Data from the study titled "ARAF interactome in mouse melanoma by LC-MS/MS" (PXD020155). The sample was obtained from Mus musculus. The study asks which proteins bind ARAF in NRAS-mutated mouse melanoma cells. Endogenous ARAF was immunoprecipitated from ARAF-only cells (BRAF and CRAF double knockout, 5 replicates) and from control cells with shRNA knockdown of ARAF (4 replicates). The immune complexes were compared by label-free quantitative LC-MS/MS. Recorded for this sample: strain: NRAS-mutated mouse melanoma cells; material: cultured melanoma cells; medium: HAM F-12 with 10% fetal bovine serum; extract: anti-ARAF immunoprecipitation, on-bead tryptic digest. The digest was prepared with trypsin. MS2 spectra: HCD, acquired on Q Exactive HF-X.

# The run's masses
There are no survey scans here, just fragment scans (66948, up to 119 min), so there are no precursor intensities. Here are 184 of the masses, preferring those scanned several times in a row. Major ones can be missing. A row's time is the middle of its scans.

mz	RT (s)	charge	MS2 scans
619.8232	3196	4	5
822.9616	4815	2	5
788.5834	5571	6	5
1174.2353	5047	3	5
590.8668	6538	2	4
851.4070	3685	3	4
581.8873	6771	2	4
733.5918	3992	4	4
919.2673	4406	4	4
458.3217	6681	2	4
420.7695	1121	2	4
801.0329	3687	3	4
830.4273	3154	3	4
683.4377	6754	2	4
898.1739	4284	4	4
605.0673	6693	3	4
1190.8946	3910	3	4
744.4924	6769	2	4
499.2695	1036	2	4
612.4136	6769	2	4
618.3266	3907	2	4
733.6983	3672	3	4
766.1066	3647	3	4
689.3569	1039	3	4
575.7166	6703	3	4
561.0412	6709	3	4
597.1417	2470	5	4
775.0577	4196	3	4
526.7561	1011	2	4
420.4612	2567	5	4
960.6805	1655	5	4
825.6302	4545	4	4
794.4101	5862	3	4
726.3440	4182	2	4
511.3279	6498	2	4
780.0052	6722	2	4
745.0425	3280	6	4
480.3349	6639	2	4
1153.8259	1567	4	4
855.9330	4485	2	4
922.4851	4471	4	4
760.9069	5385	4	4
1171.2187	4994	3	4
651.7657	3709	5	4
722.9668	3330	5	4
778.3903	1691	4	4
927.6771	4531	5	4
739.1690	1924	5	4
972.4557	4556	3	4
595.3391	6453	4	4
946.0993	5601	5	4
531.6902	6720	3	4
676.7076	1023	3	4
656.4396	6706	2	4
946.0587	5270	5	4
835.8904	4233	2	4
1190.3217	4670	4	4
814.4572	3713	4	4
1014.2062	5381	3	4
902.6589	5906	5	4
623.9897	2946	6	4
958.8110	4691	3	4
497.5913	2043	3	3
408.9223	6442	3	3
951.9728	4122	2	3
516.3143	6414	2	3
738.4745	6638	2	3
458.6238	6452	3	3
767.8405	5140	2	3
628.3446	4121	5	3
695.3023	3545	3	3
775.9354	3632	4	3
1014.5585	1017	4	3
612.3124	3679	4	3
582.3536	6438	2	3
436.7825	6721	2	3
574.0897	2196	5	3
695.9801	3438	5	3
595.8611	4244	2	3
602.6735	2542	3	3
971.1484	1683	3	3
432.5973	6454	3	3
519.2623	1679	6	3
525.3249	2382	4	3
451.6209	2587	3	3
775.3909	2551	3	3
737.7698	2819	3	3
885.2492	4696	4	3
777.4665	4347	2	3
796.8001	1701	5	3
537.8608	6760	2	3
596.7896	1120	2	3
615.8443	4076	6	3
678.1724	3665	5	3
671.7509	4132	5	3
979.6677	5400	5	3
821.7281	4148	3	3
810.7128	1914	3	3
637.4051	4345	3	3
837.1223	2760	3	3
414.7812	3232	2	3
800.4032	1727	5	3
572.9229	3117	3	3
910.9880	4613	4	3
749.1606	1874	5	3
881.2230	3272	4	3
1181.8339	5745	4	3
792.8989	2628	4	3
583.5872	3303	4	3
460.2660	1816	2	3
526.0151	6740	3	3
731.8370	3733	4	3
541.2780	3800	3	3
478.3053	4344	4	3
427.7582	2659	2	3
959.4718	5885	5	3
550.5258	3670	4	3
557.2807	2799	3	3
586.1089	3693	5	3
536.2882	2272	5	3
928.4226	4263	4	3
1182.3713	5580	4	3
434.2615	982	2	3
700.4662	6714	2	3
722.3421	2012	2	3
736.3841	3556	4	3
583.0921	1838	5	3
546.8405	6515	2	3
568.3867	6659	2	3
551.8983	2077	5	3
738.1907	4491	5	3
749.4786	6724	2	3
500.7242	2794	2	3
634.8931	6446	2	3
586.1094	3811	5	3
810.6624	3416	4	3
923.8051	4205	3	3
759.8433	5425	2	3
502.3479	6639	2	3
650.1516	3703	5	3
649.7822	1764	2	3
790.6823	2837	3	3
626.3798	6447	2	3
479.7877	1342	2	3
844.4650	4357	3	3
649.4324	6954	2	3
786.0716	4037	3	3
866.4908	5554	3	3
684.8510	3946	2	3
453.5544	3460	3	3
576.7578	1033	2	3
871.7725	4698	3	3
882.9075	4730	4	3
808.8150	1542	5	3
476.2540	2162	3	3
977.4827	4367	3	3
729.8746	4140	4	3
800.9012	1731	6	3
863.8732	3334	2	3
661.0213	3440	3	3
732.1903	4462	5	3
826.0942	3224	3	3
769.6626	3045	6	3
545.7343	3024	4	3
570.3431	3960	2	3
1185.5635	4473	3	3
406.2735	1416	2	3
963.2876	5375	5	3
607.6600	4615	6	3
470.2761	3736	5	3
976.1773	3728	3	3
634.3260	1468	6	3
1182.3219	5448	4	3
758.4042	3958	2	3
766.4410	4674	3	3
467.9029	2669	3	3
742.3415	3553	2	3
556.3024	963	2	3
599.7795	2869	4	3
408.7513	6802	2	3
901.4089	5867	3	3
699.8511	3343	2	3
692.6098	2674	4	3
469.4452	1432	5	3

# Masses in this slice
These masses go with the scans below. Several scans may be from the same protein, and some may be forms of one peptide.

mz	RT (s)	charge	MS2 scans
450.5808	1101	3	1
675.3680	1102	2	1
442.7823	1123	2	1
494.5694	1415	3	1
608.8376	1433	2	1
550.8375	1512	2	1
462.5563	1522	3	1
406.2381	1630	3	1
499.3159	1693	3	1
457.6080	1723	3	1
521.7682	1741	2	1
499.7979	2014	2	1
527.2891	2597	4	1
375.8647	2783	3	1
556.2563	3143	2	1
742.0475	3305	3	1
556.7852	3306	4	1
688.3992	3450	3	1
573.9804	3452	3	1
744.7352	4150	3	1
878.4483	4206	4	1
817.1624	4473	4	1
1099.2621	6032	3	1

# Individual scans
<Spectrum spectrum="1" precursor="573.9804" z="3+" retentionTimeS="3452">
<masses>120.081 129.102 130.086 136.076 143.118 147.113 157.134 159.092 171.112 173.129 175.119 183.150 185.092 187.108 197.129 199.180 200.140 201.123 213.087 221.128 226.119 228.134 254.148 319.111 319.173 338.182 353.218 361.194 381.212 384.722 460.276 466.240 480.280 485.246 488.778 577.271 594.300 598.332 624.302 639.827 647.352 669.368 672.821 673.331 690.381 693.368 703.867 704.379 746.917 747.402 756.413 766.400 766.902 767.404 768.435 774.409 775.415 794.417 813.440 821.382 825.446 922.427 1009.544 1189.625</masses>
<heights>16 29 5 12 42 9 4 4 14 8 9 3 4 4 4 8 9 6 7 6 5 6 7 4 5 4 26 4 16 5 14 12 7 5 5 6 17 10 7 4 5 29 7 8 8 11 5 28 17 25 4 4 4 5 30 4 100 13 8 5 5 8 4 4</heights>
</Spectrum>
Peak annotations: 775.42 y14++, 143.12 a2, 594.30 y5, 120.08 Imm-F, 171.11 b2, 794.42 y7, 466.24 y4, 693.37 y6, 200.14 a3, 175.12 y1, 813.44 b8, 173.13 int TV-CO, 228.13 b3, 201.12 int TV, 577.27 y5-NH3, 767.40 y14-NH3++ M+1, 319.17 y3, 226.12 int PQ, 766.90 y14-NH3++, 1189.63 y11, 766.40 y14-H2O++, 756.41 b7, 338.18 y6-H2O++
Proposed sequence: AVGFRPQGITVQFSGR [almost certain, 99%]

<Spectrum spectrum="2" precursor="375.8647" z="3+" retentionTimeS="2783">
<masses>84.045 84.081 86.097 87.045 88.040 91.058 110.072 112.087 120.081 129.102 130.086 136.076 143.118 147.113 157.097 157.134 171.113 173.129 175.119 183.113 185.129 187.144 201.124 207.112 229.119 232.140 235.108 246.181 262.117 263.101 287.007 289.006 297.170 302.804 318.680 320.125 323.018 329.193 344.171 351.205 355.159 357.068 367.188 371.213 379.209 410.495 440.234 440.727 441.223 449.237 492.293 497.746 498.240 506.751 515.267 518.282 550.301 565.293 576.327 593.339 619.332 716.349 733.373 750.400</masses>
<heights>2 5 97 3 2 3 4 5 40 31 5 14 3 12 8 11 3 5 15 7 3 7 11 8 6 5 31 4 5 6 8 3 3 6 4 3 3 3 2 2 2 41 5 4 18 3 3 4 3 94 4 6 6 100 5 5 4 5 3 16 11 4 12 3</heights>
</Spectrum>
Peak annotations: 506.75 y8++, 86.10 Imm-L/I, 449.24 y7++, 120.08 Imm-F, 235.11 int DF-CO, 175.12 y1, 733.37 y6-NH3, 201.12 a2, 619.33 y5-NH3, 229.12 b2, 498.24 y8-NH3++, 263.10 int DF, 497.75 y8-H2O++, 112.09 Imm-R-NH3, 262.12 int FN, 232.14 y2, 518.28 y4-NH3, 367.19 y6-NH3++, 440.73 y7-NH3++, 371.21 y3-NH3, 318.68 y5++, 750.40 y6, 440.23 y7-H2O++, 88.04 Imm-D
Proposed sequence: IDFNTFRGR [almost certain, 99%]

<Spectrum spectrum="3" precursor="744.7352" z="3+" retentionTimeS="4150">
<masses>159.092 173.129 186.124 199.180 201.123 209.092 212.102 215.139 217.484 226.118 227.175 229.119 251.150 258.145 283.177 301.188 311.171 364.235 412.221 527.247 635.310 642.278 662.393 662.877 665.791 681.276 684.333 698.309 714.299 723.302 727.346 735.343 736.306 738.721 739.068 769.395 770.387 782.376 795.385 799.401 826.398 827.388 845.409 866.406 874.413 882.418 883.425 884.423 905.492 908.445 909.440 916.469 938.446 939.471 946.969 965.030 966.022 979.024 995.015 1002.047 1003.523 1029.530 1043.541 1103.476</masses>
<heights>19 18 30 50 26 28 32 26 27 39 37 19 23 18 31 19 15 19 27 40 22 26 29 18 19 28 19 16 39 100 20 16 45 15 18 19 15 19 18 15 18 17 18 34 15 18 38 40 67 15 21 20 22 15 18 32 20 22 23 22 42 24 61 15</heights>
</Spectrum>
Peak annotations: 905.49 b15++, 1043.54 b17++, 199.18 a2, 1003.52 y16++, 227.18 b2, 662.39 b11++, 995.02 y16-NH3++, 938.45 y15-NH3++, 979.02 b16++, 909.44 y7, 159.09 Imm-W, 258.15 y2-H2O, 845.41 y14-NH3++, 739.07 precursor-NH3+++, 946.97 y15++, 738.72 precursor-H2O+++
Proposed sequence: LIIWSPVRRSDVSWNFEK [highly likely, 90%]

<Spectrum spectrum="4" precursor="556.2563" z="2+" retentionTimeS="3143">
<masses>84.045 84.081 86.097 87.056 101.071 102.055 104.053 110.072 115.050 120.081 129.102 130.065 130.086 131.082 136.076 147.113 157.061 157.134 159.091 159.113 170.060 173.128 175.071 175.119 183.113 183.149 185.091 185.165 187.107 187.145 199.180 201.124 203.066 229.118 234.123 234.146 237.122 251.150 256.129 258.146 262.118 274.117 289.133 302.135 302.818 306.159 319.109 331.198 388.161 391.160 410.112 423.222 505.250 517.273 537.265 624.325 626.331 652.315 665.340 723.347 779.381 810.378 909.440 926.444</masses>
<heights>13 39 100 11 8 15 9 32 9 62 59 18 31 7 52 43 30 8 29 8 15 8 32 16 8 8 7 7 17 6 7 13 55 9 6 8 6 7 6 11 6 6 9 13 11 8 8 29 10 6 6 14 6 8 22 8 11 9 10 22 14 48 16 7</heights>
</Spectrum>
Peak annotations: 120.08 Imm-F, 129.10 y1-H2O, 203.07 b2, 810.38 y6, 147.11 y1, 84.08 Imm-K-NH3, 175.07 a2, 130.09 y1-NH3, 159.09 Imm-W, 723.35 y5, 537.27 y4, 909.44 y7, 102.06 Imm-E, 423.22 y3, 84.05 Imm-E-H2O, 302.14 b3, 258.15 y2-H2O, 87.06 Imm-N, 388.16 int SWN, 391.16 int NFE
Proposed sequence: SDVSWNFEK [almost certain, 99%]

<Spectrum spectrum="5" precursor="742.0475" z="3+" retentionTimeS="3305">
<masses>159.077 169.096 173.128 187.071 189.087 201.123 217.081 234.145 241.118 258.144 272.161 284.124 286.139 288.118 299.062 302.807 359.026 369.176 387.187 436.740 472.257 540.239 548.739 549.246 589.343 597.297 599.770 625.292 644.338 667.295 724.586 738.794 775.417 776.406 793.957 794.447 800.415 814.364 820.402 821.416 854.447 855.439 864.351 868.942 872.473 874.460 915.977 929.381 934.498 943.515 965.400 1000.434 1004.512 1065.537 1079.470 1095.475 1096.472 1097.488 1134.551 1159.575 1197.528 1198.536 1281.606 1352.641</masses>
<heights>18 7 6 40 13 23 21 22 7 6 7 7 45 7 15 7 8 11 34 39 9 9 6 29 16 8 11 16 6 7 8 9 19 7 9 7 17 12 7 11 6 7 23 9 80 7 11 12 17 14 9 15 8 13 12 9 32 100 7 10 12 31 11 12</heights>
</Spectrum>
Peak annotations: 872.47 y7, 436.74 y7++, 201.12 y2-NH3, 217.08 b2, 775.42 y6, 800.42 y14++, 934.50 b9, 589.34 y5, 625.29 b6, 943.52 y8, 1065.54 b10, 189.09 a2, 1352.64 b13, 1281.61 b12, 821.42 b8, 1159.58 y10, 868.94 y15++, 472.26 y8++, 597.30 a6, 1004.51 y18++, 855.44 y7-NH3, 272.16 int ASL, 288.12 b3, 1134.55 b11-H2O, 854.45 y7-H2O
Proposed sequence: SEASLHPVLMSEAPWNTRAK [almost certain, 99%]

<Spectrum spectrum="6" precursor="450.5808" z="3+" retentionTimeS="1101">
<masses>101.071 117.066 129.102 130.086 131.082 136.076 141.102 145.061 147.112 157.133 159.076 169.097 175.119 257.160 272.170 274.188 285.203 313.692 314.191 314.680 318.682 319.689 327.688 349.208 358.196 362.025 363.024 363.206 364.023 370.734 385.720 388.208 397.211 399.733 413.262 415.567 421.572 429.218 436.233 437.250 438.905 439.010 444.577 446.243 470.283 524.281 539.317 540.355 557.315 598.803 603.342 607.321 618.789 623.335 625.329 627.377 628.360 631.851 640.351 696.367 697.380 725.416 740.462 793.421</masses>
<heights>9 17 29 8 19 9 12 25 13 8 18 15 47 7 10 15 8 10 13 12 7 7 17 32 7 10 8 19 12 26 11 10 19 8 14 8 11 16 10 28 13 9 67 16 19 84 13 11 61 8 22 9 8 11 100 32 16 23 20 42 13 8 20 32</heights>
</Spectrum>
Peak annotations: 625.33 y5, 524.28 y4, 444.58 precursor-H2O+++, 557.32 b5, 175.12 y1, 696.37 y6, 793.42 y7, 437.25 y3, 145.06 b2, 631.85 y11++, 603.34 y10++, 363.21 b7++, 397.21 y7++, 470.28 int GQRK, 117.07 a2, 327.69 b6++, 429.22 b4, 169.10 int PA, 274.19 y2, 413.26 int QRK, 539.32 y9++, 141.10 int PA-CO, 421.57 y11+++, 623.34 y11-NH3++, 388.21 y7-H2O++, 101.07 Imm-Q, 136.08 Imm-Y, 607.32 y5-H2O, 285.20 int RK, 318.68 b6-H2O++, 257.16 y2-NH3
Proposed sequence: SGQRKPATSYVR [almost certain, 99%]

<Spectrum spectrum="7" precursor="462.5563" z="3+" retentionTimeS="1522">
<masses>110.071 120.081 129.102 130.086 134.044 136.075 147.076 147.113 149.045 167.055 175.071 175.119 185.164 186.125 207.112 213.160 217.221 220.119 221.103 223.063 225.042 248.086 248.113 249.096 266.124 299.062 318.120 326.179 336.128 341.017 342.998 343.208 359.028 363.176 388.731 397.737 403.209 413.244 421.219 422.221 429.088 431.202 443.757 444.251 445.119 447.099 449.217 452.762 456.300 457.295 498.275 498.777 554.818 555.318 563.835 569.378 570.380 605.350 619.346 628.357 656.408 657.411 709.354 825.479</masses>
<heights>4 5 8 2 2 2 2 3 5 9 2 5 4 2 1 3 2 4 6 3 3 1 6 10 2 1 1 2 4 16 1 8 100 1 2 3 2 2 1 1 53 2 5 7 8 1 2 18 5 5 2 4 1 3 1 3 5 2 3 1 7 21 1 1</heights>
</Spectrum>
Peak annotations: 129.10 y1-H2O, 120.08 Imm-F, 147.11 y1, 130.09 y1-NH3, 147.08 a2, 175.07 b2
Proposed sequence: SSFSNSADDIKSK [about even, 60%]

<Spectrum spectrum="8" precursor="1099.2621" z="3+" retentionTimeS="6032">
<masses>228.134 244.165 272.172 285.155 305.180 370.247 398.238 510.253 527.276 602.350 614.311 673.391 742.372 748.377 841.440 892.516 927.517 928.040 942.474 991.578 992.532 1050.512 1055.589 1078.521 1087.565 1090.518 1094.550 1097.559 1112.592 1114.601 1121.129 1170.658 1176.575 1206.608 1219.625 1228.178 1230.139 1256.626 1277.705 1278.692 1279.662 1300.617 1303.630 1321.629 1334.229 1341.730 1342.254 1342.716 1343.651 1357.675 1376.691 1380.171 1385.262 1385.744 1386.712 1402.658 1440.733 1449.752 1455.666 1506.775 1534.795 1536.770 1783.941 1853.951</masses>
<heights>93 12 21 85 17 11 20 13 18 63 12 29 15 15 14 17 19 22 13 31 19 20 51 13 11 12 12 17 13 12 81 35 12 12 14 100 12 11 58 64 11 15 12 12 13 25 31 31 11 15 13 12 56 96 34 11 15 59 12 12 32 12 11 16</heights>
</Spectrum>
Peak annotations: 1228.18 y24++, 228.13 b2, 285.16 b3, 1121.13 y22++, 602.35 y6, 1449.75 y28++, 1277.71 y25++, 1385.26 y27++, 1055.59 y21++, 1170.66 y23++, 1534.80 y30++, 991.58 y20++, 673.39 y7, 1341.73 y26++, 398.24 b4, 527.28 b5, 305.18 y3, 742.37 b7, 841.44 b8, 1112.59 y22-NH3++, 510.25 b5-NH3, 614.31 b6, 370.25 a4
Proposed sequence: NLGIESQVDVMQQATNAILRGGTILAPTVSAK [highly likely, 90%]

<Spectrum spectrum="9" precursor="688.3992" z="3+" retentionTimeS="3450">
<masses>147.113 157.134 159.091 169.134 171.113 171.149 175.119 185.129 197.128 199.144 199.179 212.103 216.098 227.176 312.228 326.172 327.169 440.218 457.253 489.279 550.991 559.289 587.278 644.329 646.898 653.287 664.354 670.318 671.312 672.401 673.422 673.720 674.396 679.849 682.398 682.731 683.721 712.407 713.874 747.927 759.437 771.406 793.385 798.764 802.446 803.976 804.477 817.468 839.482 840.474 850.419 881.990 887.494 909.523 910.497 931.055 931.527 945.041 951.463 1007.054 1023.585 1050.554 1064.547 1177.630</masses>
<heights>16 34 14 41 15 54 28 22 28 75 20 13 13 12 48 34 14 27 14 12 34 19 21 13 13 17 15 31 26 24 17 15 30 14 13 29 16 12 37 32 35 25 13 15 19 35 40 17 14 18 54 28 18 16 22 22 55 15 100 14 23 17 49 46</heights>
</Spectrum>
Peak annotations: 931.53 y17-NH3++, 804.48 b15++ M+1, 803.98 b15++, 157.13 a2, 747.93 y14++, 682.73 precursor-NH3+++, 881.99 y16-NH3++, 175.12 y1, 440.22 y4-NH3, 771.41 y7, 1023.59 b10, 185.13 b2, 910.50 y8-NH3, 817.47 y15-NH3++, 909.52 b17++, 945.04 b18++, 839.48 b8, 457.25 y4, 682.40 precursor-H2O+++, 646.90 b12++, 712.41 y13++
Proposed sequence: AIVERAAQLAIRVTNPNAR [almost certain, 99%]
Another precursor seems to contribute: VVLLTGETSTDLK/2 at m/z 688.39, with 147.11 y1, 199.14 b2, 312.23 b3, 664.35 y6, 850.42 y8, 951.46 y9, 1064.55 y10, 1177.63 y11

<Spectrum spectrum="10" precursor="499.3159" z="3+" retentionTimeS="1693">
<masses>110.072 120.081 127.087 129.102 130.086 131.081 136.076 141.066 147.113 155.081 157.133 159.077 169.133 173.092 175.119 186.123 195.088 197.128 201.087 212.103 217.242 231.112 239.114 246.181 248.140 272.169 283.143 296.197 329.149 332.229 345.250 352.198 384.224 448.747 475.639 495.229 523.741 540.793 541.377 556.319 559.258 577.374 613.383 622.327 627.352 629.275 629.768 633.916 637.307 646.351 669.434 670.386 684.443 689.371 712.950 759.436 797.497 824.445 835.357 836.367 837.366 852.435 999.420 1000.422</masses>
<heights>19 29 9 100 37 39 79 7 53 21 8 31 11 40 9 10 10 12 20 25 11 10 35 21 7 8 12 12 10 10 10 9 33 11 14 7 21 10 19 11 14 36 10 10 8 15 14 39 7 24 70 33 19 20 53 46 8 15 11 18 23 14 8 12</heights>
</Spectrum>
Peak annotations: 129.10 y1-H2O, 669.43 y12++, 147.11 y1, 712.95 y13++, 131.08 a2, 633.92 y11++, 130.09 y1-NH3, 577.37 y10++, 159.08 b2, 212.10 b3-H2O, 246.18 y2, 475.64 y13+++, 296.20 int PVV, 345.25 y3, 141.07 b2-H2O
Proposed sequence: ASAILRSQKPVVVK [almost certain, 99%]

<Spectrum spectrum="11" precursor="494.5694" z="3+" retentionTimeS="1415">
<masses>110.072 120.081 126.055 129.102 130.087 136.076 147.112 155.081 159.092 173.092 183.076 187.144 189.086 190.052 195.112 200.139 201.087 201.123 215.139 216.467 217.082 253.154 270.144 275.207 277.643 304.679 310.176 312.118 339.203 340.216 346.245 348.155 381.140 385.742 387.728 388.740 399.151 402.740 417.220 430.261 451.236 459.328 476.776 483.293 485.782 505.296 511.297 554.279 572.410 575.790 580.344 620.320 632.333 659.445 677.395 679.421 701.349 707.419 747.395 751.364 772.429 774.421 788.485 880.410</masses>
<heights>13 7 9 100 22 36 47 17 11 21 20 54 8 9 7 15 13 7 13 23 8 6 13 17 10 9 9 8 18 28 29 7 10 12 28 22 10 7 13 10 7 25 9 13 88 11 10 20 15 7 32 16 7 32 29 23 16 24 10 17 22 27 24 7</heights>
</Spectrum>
Peak annotations: 129.10 y1-H2O, 147.11 y1, 130.09 y1-NH3, 751.36 y6, 620.32 y5, 200.14 b2, 159.09 Imm-W, 505.30 y4, 880.41 y7, 253.15 y4++
Proposed sequence: AKESWEMDTKEK [highly likely, 85%]

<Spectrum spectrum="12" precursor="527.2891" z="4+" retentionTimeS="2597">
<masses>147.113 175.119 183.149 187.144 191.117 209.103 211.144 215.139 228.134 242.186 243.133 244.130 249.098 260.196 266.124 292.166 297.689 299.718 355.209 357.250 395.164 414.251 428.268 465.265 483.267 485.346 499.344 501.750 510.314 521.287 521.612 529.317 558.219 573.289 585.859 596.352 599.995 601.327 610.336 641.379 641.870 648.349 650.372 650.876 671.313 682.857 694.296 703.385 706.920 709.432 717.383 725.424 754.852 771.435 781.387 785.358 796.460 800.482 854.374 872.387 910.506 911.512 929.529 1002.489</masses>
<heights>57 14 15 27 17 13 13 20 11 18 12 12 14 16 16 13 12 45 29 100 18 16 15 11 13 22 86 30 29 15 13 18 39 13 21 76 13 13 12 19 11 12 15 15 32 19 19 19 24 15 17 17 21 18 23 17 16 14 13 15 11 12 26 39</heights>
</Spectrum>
Peak annotations: 357.25 y3, 147.11 y1, 299.72 y5++, 929.53 y8, 706.92 y12++, 485.35 y4, 585.86 y10++, 754.85 b13++, 641.38 y11-H2O++, 694.30 b6, 242.19 y2-H2O, 771.44 y13++, 529.32 y9++, 260.20 y2, 650.88 y11++ M+1, 650.37 y11++, 800.48 y7, 292.17 b2, 648.35 y17+++, 911.51 y8-H2O, 641.87 y11-NH3++, 465.27 y8++
Proposed sequence: YKDGTELELKESDIKPLK [almost certain, 99%]
Another precursor seems to contribute: HQEYLNSILQHAK/3 at m/z 527.61, with 266.12 b2, 355.21 y3, 395.16 b3, 483.27 y4, 596.35 y5, 671.31 b5, 709.43 y6, 785.36 b6, 872.39 b7, 910.51 y8

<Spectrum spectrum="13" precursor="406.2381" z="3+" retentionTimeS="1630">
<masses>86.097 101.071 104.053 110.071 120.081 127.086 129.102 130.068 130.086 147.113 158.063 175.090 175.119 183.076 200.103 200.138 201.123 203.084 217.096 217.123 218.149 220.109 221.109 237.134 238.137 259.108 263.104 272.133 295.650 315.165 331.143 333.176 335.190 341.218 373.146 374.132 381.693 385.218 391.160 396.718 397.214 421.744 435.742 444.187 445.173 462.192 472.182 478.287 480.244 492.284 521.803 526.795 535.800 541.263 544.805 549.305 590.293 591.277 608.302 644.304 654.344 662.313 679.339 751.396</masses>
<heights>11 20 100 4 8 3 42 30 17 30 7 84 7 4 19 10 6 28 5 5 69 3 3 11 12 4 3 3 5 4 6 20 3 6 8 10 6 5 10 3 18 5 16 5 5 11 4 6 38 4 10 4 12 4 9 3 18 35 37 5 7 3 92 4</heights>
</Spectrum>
Peak annotations: 129.10 y1-H2O, 147.11 y1, 130.09 y1-NH3, 435.74 b7++, 535.80 b9++, 86.10 Imm-L/I, 385.22 b3, 492.28 b8++, 526.80 b9-H2O++, 272.13 b2
Proposed sequence: RDLISREISK [highly likely, 90%]
Another precursor seems to contribute: MAQFDAK/2 at m/z 405.69, with 203.08 b2, 218.15 y2, 331.14 b3, 333.18 y3, 480.24 y4, 608.30 y5, 679.34 y6

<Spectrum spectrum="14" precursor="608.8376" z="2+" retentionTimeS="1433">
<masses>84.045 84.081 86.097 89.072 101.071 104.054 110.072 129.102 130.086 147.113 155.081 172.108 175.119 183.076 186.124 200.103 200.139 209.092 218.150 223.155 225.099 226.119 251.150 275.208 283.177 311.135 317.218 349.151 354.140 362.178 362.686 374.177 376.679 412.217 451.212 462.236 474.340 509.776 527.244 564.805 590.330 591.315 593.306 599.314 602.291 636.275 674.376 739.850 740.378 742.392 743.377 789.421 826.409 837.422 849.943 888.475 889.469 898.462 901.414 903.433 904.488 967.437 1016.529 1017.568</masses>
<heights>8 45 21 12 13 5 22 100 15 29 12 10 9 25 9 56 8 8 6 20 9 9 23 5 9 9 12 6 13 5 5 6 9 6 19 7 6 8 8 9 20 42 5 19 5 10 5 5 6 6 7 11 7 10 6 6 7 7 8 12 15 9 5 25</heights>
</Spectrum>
Peak annotations: 129.10 y1-H2O, 200.10 b2, 84.08 Imm-K-NH3, 147.11 y1, 183.08 b2-NH3, 1017.57 y8, 86.10 Imm-L/I, 130.09 y1-NH3, 904.49 y7, 101.07 Imm-Q, 172.11 a2, 564.81 y9-NH3++, 84.05 Imm-E-H2O, 474.34 y4, 275.21 y2
Proposed sequence: AQLDEWKAKK [almost certain, 99%]

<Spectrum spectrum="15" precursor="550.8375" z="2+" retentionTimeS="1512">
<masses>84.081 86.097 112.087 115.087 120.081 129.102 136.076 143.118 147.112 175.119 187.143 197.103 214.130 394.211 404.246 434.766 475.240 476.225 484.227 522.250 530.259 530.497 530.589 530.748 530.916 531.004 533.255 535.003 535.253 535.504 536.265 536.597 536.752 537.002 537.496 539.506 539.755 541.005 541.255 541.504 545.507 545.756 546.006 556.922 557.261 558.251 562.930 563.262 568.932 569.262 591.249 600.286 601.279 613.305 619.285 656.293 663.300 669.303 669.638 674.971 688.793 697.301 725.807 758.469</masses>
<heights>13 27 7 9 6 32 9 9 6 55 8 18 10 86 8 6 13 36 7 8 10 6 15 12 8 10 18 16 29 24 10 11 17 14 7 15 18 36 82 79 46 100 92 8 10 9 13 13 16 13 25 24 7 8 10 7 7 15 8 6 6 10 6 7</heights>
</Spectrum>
Peak annotations: 129.10 y1-H2O, 86.10 Imm-L/I, 84.08 Imm-K-NH3, 187.14 a2, 404.25 y3, 758.47 y7, 434.77 y8-H2O++, 147.11 y1
Proposed sequence: LTQAAIVKEK [highly likely, 90%]

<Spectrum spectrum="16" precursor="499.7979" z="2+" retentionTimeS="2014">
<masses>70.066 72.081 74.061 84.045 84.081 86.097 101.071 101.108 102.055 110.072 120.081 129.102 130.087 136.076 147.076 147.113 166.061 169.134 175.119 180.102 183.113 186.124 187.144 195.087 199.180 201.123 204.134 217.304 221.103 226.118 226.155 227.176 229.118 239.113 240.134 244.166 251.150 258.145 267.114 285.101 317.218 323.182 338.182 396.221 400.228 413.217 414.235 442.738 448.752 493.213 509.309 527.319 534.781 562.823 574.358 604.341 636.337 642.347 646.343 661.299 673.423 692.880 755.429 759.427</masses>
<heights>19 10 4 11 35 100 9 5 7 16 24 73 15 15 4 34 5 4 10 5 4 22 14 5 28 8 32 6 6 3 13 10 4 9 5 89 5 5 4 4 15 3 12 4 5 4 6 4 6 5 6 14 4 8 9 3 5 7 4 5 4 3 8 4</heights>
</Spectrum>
Peak annotations: 86.10 Imm-L/I, 244.17 y2, 129.10 y1-H2O, 84.08 Imm-K-NH3, 147.11 y1, 70.07 Imm-P, 130.09 y1-NH3, 527.32 b5, 226.16 y2-H2O, 755.43 b7, 201.12 a2, 414.24 b4, 509.31 b5-H2O, 101.11 Imm-K, 258.15 a3, 396.22 b4-H2O, 229.12 b2
Proposed sequence: LDGKLIDPK [almost certain, 98%]

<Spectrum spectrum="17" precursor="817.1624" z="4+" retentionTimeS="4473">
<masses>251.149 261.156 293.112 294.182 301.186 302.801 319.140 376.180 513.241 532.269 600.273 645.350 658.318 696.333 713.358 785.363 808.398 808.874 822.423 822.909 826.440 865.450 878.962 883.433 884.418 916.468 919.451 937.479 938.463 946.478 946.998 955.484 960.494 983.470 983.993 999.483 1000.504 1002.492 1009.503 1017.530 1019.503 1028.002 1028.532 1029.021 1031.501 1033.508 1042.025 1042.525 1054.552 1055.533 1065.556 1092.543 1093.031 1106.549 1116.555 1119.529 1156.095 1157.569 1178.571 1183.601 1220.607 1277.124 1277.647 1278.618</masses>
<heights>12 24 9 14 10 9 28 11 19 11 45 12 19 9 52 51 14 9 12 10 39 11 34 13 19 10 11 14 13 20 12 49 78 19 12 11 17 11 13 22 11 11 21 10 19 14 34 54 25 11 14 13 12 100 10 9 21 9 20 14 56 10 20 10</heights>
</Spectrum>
Peak annotations: 1106.55 b19++, 960.49 b17++, 1220.61 b21++, 1042.53 b18++ M+1, 713.36 y6, 955.48 y8, 600.27 y5, 826.44 y7, 1042.03 b18++, 878.96 b16++, 1054.55 y9, 261.16 y2, 1156.10 b20++, 513.24 y4, 937.48 y8-H2O, 1183.60 y10, 1033.51 b18-NH3++, 938.46 y8-NH3, 822.42 b15++, 1002.49 b26+++, 293.11 int YE, 696.33 y6-NH3
Proposed sequence: FVEGEVVRGRWPGSSLYYEVEILSHDNK [highly likely, 90%]

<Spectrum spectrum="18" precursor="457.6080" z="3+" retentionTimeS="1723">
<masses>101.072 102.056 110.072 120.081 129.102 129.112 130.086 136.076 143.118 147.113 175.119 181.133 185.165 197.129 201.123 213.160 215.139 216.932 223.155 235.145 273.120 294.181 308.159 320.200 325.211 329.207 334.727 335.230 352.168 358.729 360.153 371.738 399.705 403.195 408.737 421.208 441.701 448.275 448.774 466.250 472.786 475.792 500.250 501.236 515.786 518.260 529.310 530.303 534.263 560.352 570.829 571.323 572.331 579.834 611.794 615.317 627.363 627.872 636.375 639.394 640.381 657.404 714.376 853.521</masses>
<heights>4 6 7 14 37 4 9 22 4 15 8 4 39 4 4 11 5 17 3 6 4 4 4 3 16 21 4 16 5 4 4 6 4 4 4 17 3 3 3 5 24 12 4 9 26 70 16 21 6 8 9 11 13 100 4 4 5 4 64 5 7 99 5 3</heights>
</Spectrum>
Peak annotations: 579.83 y10++, 636.38 y11++, 185.17 a2, 129.10 y1-H2O, 472.79 y8++, 530.30 y9++, 147.11 y1, 571.32 y10-NH3++, 213.16 b2, 570.83 y10-H2O++, 130.09 y1-NH3, 560.35 y5, 102.06 Imm-E, 358.73 y6++, 500.25 int DVER, 129.11 Imm-R
Proposed sequence: VLVDVERGRTVK [almost certain, 99%]
Another precursor seems to contribute: KYEPPVPTRVGK/3 at m/z 457.60, with 421.21 b3, 518.26 b4, 615.32 b5, 657.40 y6, 853.52 y8

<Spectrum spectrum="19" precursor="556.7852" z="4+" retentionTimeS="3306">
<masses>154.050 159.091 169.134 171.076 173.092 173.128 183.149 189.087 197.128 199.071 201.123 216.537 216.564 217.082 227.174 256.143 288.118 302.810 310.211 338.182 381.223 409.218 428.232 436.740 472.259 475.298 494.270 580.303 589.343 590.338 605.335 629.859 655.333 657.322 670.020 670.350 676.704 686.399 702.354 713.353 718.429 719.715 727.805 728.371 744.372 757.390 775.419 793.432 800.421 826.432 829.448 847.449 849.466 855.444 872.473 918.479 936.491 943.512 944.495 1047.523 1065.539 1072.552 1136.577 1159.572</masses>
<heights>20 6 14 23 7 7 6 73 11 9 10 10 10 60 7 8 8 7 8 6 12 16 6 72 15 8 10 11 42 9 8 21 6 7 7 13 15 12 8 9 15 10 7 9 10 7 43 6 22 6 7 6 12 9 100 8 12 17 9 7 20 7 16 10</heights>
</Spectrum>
The same neutral mass as scan 5, at another charge and at about the same time. The peaks in common include that scan's y5, y6, y7, y7++, y8, y8++, y10 and y14++.
Peak annotations: 872.47 y7, 189.09 a2, 436.74 y7++, 217.08 b2, 775.42 y6, 589.34 y5, 800.42 y14++, 1065.54 b10, 943.51 y8, 409.22 int ASLH, 472.26 y8++, 169.13 int PV-CO, 670.35 y18+++ M+1, 197.13 int PV, 580.30 y10++, 201.12 y2-NH3, 1159.57 y10, 199.07 b2-H2O, 855.44 y7-NH3, 310.21 int PVL, 288.12 b3, 702.35 y12++, 475.30 y4, 1072.55 y9, 670.02 y18+++, 1047.52 b10-H2O, 159.09 Imm-W, 338.18 int SLH, 428.23 y7-NH3++, 655.33 int PWNTR
Proposed sequence: SEASLHPVLMSEAPWNTRAK [almost certain, 99%]

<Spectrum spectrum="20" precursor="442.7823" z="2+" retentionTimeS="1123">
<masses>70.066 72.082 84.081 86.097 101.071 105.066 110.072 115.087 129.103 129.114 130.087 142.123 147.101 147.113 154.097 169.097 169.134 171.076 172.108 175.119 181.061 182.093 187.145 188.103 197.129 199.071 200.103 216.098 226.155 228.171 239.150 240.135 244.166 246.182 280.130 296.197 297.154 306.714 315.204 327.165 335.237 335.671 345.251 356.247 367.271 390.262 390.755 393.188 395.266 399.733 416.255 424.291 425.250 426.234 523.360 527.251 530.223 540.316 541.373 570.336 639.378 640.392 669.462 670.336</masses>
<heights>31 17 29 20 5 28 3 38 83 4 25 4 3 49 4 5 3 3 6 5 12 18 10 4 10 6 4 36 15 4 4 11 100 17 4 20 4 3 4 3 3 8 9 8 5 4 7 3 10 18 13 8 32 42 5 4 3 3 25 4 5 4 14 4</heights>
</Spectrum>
Against scan 10, this peptide measures about 611.38 Da lighter. The peaks in common include scan 10's y1, y2 and y3.
Peak annotations: 129.10 y1-H2O, 147.11 y1, 216.10 b2, 70.07 Imm-P, 84.08 Imm-K-NH3, 130.09 y1-NH3, 541.37 y5, 296.20 int PVV, 246.18 y2, 72.08 Imm-V, 669.46 y6, 395.27 int PVVV, 345.25 y3, 424.29 int KPVV, 390.76 y7-NH3++, 199.07 b2-NH3, 639.38 b6, 101.07 Imm-Q, 228.17 y2-H2O, 188.10 a2, 540.32 b5, 335.24 y6++, 327.17 b3-NH3
Proposed sequence: SQKPVVVK [almost certain, 99%]

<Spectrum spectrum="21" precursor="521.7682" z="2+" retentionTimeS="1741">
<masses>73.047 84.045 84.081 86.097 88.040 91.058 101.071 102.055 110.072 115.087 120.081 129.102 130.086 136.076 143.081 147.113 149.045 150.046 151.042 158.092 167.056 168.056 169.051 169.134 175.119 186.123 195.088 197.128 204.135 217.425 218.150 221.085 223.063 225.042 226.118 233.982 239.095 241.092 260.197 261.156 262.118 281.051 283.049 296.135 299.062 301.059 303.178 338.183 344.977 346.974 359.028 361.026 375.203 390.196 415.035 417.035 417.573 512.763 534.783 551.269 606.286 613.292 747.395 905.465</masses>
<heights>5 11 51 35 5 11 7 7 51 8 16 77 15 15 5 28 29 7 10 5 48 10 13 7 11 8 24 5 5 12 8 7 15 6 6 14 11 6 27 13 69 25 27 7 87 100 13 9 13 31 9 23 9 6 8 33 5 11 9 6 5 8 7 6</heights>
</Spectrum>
Peak annotations: 129.10 y1-H2O, 110.07 Imm-H, 84.08 Imm-K-NH3, 86.10 Imm-L/I, 147.11 y1, 195.09 b2, 120.08 Imm-F, 130.09 y1-NH3, 261.16 y3, 84.05 Imm-E-H2O, 512.76 precursor-H2O++, 186.12 y2-H2O, 296.14 b3, 747.40 y7, 102.06 Imm-E, 390.20 y4, 905.47 y9, 204.14 y2
Proposed sequence: HGTPFLEGGK [almost certain, 99%]

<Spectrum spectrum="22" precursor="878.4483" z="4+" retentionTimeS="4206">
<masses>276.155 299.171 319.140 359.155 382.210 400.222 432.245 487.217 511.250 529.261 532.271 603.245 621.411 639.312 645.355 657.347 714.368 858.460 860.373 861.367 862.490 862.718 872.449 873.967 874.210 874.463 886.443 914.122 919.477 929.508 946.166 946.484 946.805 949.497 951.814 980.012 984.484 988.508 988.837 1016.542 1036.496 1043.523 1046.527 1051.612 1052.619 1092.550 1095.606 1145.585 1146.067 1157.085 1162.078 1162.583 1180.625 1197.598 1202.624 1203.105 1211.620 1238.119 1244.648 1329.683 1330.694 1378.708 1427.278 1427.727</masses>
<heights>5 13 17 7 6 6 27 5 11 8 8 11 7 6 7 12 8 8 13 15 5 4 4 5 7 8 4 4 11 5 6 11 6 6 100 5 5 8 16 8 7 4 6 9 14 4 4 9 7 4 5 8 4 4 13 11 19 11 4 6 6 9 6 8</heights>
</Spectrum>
Peak annotations: 951.81 y27+++, 432.25 y4, 319.14 int NGF, 1202.62 b12-H2O, 299.17 b3, 919.48 y26+++, 1238.12 y23++, 511.25 b5-H2O, 1145.59 y21++, 1378.71 y26++, 529.26 b5, 359.16 int QTE, 949.50 y9, 382.21 b4-H2O, 1329.68 b25++, 639.31 b6-H2O, 400.22 b4, 487.22 int QTEQ, 886.44 y16++, 1043.52 y19++
Proposed sequence: AVQTEQPPALANGFQSVHEALRSEPSSFVPTSK as its M+1 isotope [highly likely, 90%]

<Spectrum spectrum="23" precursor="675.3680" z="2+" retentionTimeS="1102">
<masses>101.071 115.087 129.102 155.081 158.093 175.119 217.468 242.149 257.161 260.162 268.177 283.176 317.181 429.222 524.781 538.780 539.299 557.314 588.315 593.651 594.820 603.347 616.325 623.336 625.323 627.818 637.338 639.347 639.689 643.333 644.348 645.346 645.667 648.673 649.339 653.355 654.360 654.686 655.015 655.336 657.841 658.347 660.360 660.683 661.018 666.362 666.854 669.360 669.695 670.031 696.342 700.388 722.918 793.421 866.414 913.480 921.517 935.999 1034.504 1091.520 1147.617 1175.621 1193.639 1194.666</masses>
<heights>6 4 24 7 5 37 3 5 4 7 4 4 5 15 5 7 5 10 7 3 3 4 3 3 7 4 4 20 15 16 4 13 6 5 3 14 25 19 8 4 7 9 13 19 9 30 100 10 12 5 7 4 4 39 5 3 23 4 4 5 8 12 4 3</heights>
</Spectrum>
The same neutral mass as scan 6, in a different charge state and at about the same time. The peaks in common include that scan's b4, b5, y1, y5, y7 and y10++.
Peak annotations: 666.85 precursor-NH3++, 793.42 y7, 175.12 y1, 666.36 precursor-H2O++, 654.36 b6, 921.52 y8, 429.22 b4, 1175.62 b11, 557.31 b5, 1147.62 a11, 538.78 b10++, 625.32 y5, 588.32 b11++, 101.07 Imm-Q, 158.09 y1-NH3, 539.30 b5-H2O, 257.16 y2-NH3, 637.34 b6-NH3, 603.35 y10++, 594.82 y10-NH3++, 913.48 b9, 623.34 y11-NH3++
Proposed sequence: SGQRKPATSYVR [almost certain, 99%]

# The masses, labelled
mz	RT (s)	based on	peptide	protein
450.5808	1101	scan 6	SGQRKPATSYVR	Rpl28
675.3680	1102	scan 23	SGQRKPATSYVR	Rpl28
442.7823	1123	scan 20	SQKPVVVK	Rpl28
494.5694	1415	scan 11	AKESWEMDTKEK	Fkbp5
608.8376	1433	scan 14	AQLDEWKAKK	Rbm25
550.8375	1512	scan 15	LTQAAIVKEK	Fkbp5
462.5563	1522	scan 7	SSFSNSADDIKSK (uncertain)	Cbx5, if the peptide is right
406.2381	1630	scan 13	RDLISREISK	Rbm25
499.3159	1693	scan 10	ASAILRSQKPVVVK	Rpl28
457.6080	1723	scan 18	VLVDVERGRTVK	Snrnp70
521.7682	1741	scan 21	HGTPFLEGGK	Proser2
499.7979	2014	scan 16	LDGKLIDPK	Hnrnpdl
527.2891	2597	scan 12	YKDGTELELKESDIKPLK	Lbr
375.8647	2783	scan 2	IDFNTFRGR	Gpx2
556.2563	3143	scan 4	SDVSWNFEK	Gpx2
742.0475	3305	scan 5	SEASLHPVLMSEAPWNTRAK	Actl6a
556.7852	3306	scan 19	SEASLHPVLMSEAPWNTRAK	Actl6a
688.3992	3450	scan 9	AIVERAAQLAIRVTNPNAR	Rpl32
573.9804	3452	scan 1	AVGFRPQGITVQFSGR	Proser2
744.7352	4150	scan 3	LIIWSPVRRSDVSWNFEK	Gpx2
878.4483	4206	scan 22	AVQTEQPPALANGFQSVHEALRSEPSSFVPTSK as its M+1 isotope	Proser2
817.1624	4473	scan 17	FVEGEVVRGRWPGSSLYYEVEILSHDNK	Lbr
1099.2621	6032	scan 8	NLGIESQVDVMQQATNAILRGGTILAPTVSAK	Ddx46

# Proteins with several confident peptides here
- Scans 1, 21 and 22: 3 peptides of Proline and serine-rich protein 2 (Proser2, Q8C5R2). These scans cover residues 138-147, 359-391 and 435-450 of its 471 residues.
- Scans 2, 3 and 4: 3 peptides of Glutathione peroxidase 2 (Gpx2, Q9JHC0). These scans cover residues 21-29 and 139-156 of its 190 residues.
- Scans 6, 10, 20 and 23: 3 peptides of Large ribosomal subunit protein eL28 (Rpl28, P41105). These scans cover residues 68-79 and 114-127 of its 137 residues.
- Scans 11 and 15: 2 peptides of Peptidyl-prolyl cis-trans isomerase FKBP5 (Fkbp5, Q64378). These scans cover residues 253-274 of its 456 residues.
- Scans 12 and 17: 2 peptides of Delta(14)-sterol reductase LBR (Lbr, Q3U9G9). These scans cover residues 6-33 and 41-58 of its 626 residues.
- Scans 13 and 14: 2 peptides of RNA-binding protein 25 (Rbm25, B2RY56). These scans cover residues 167-176 and 273-282 of its 838 residues.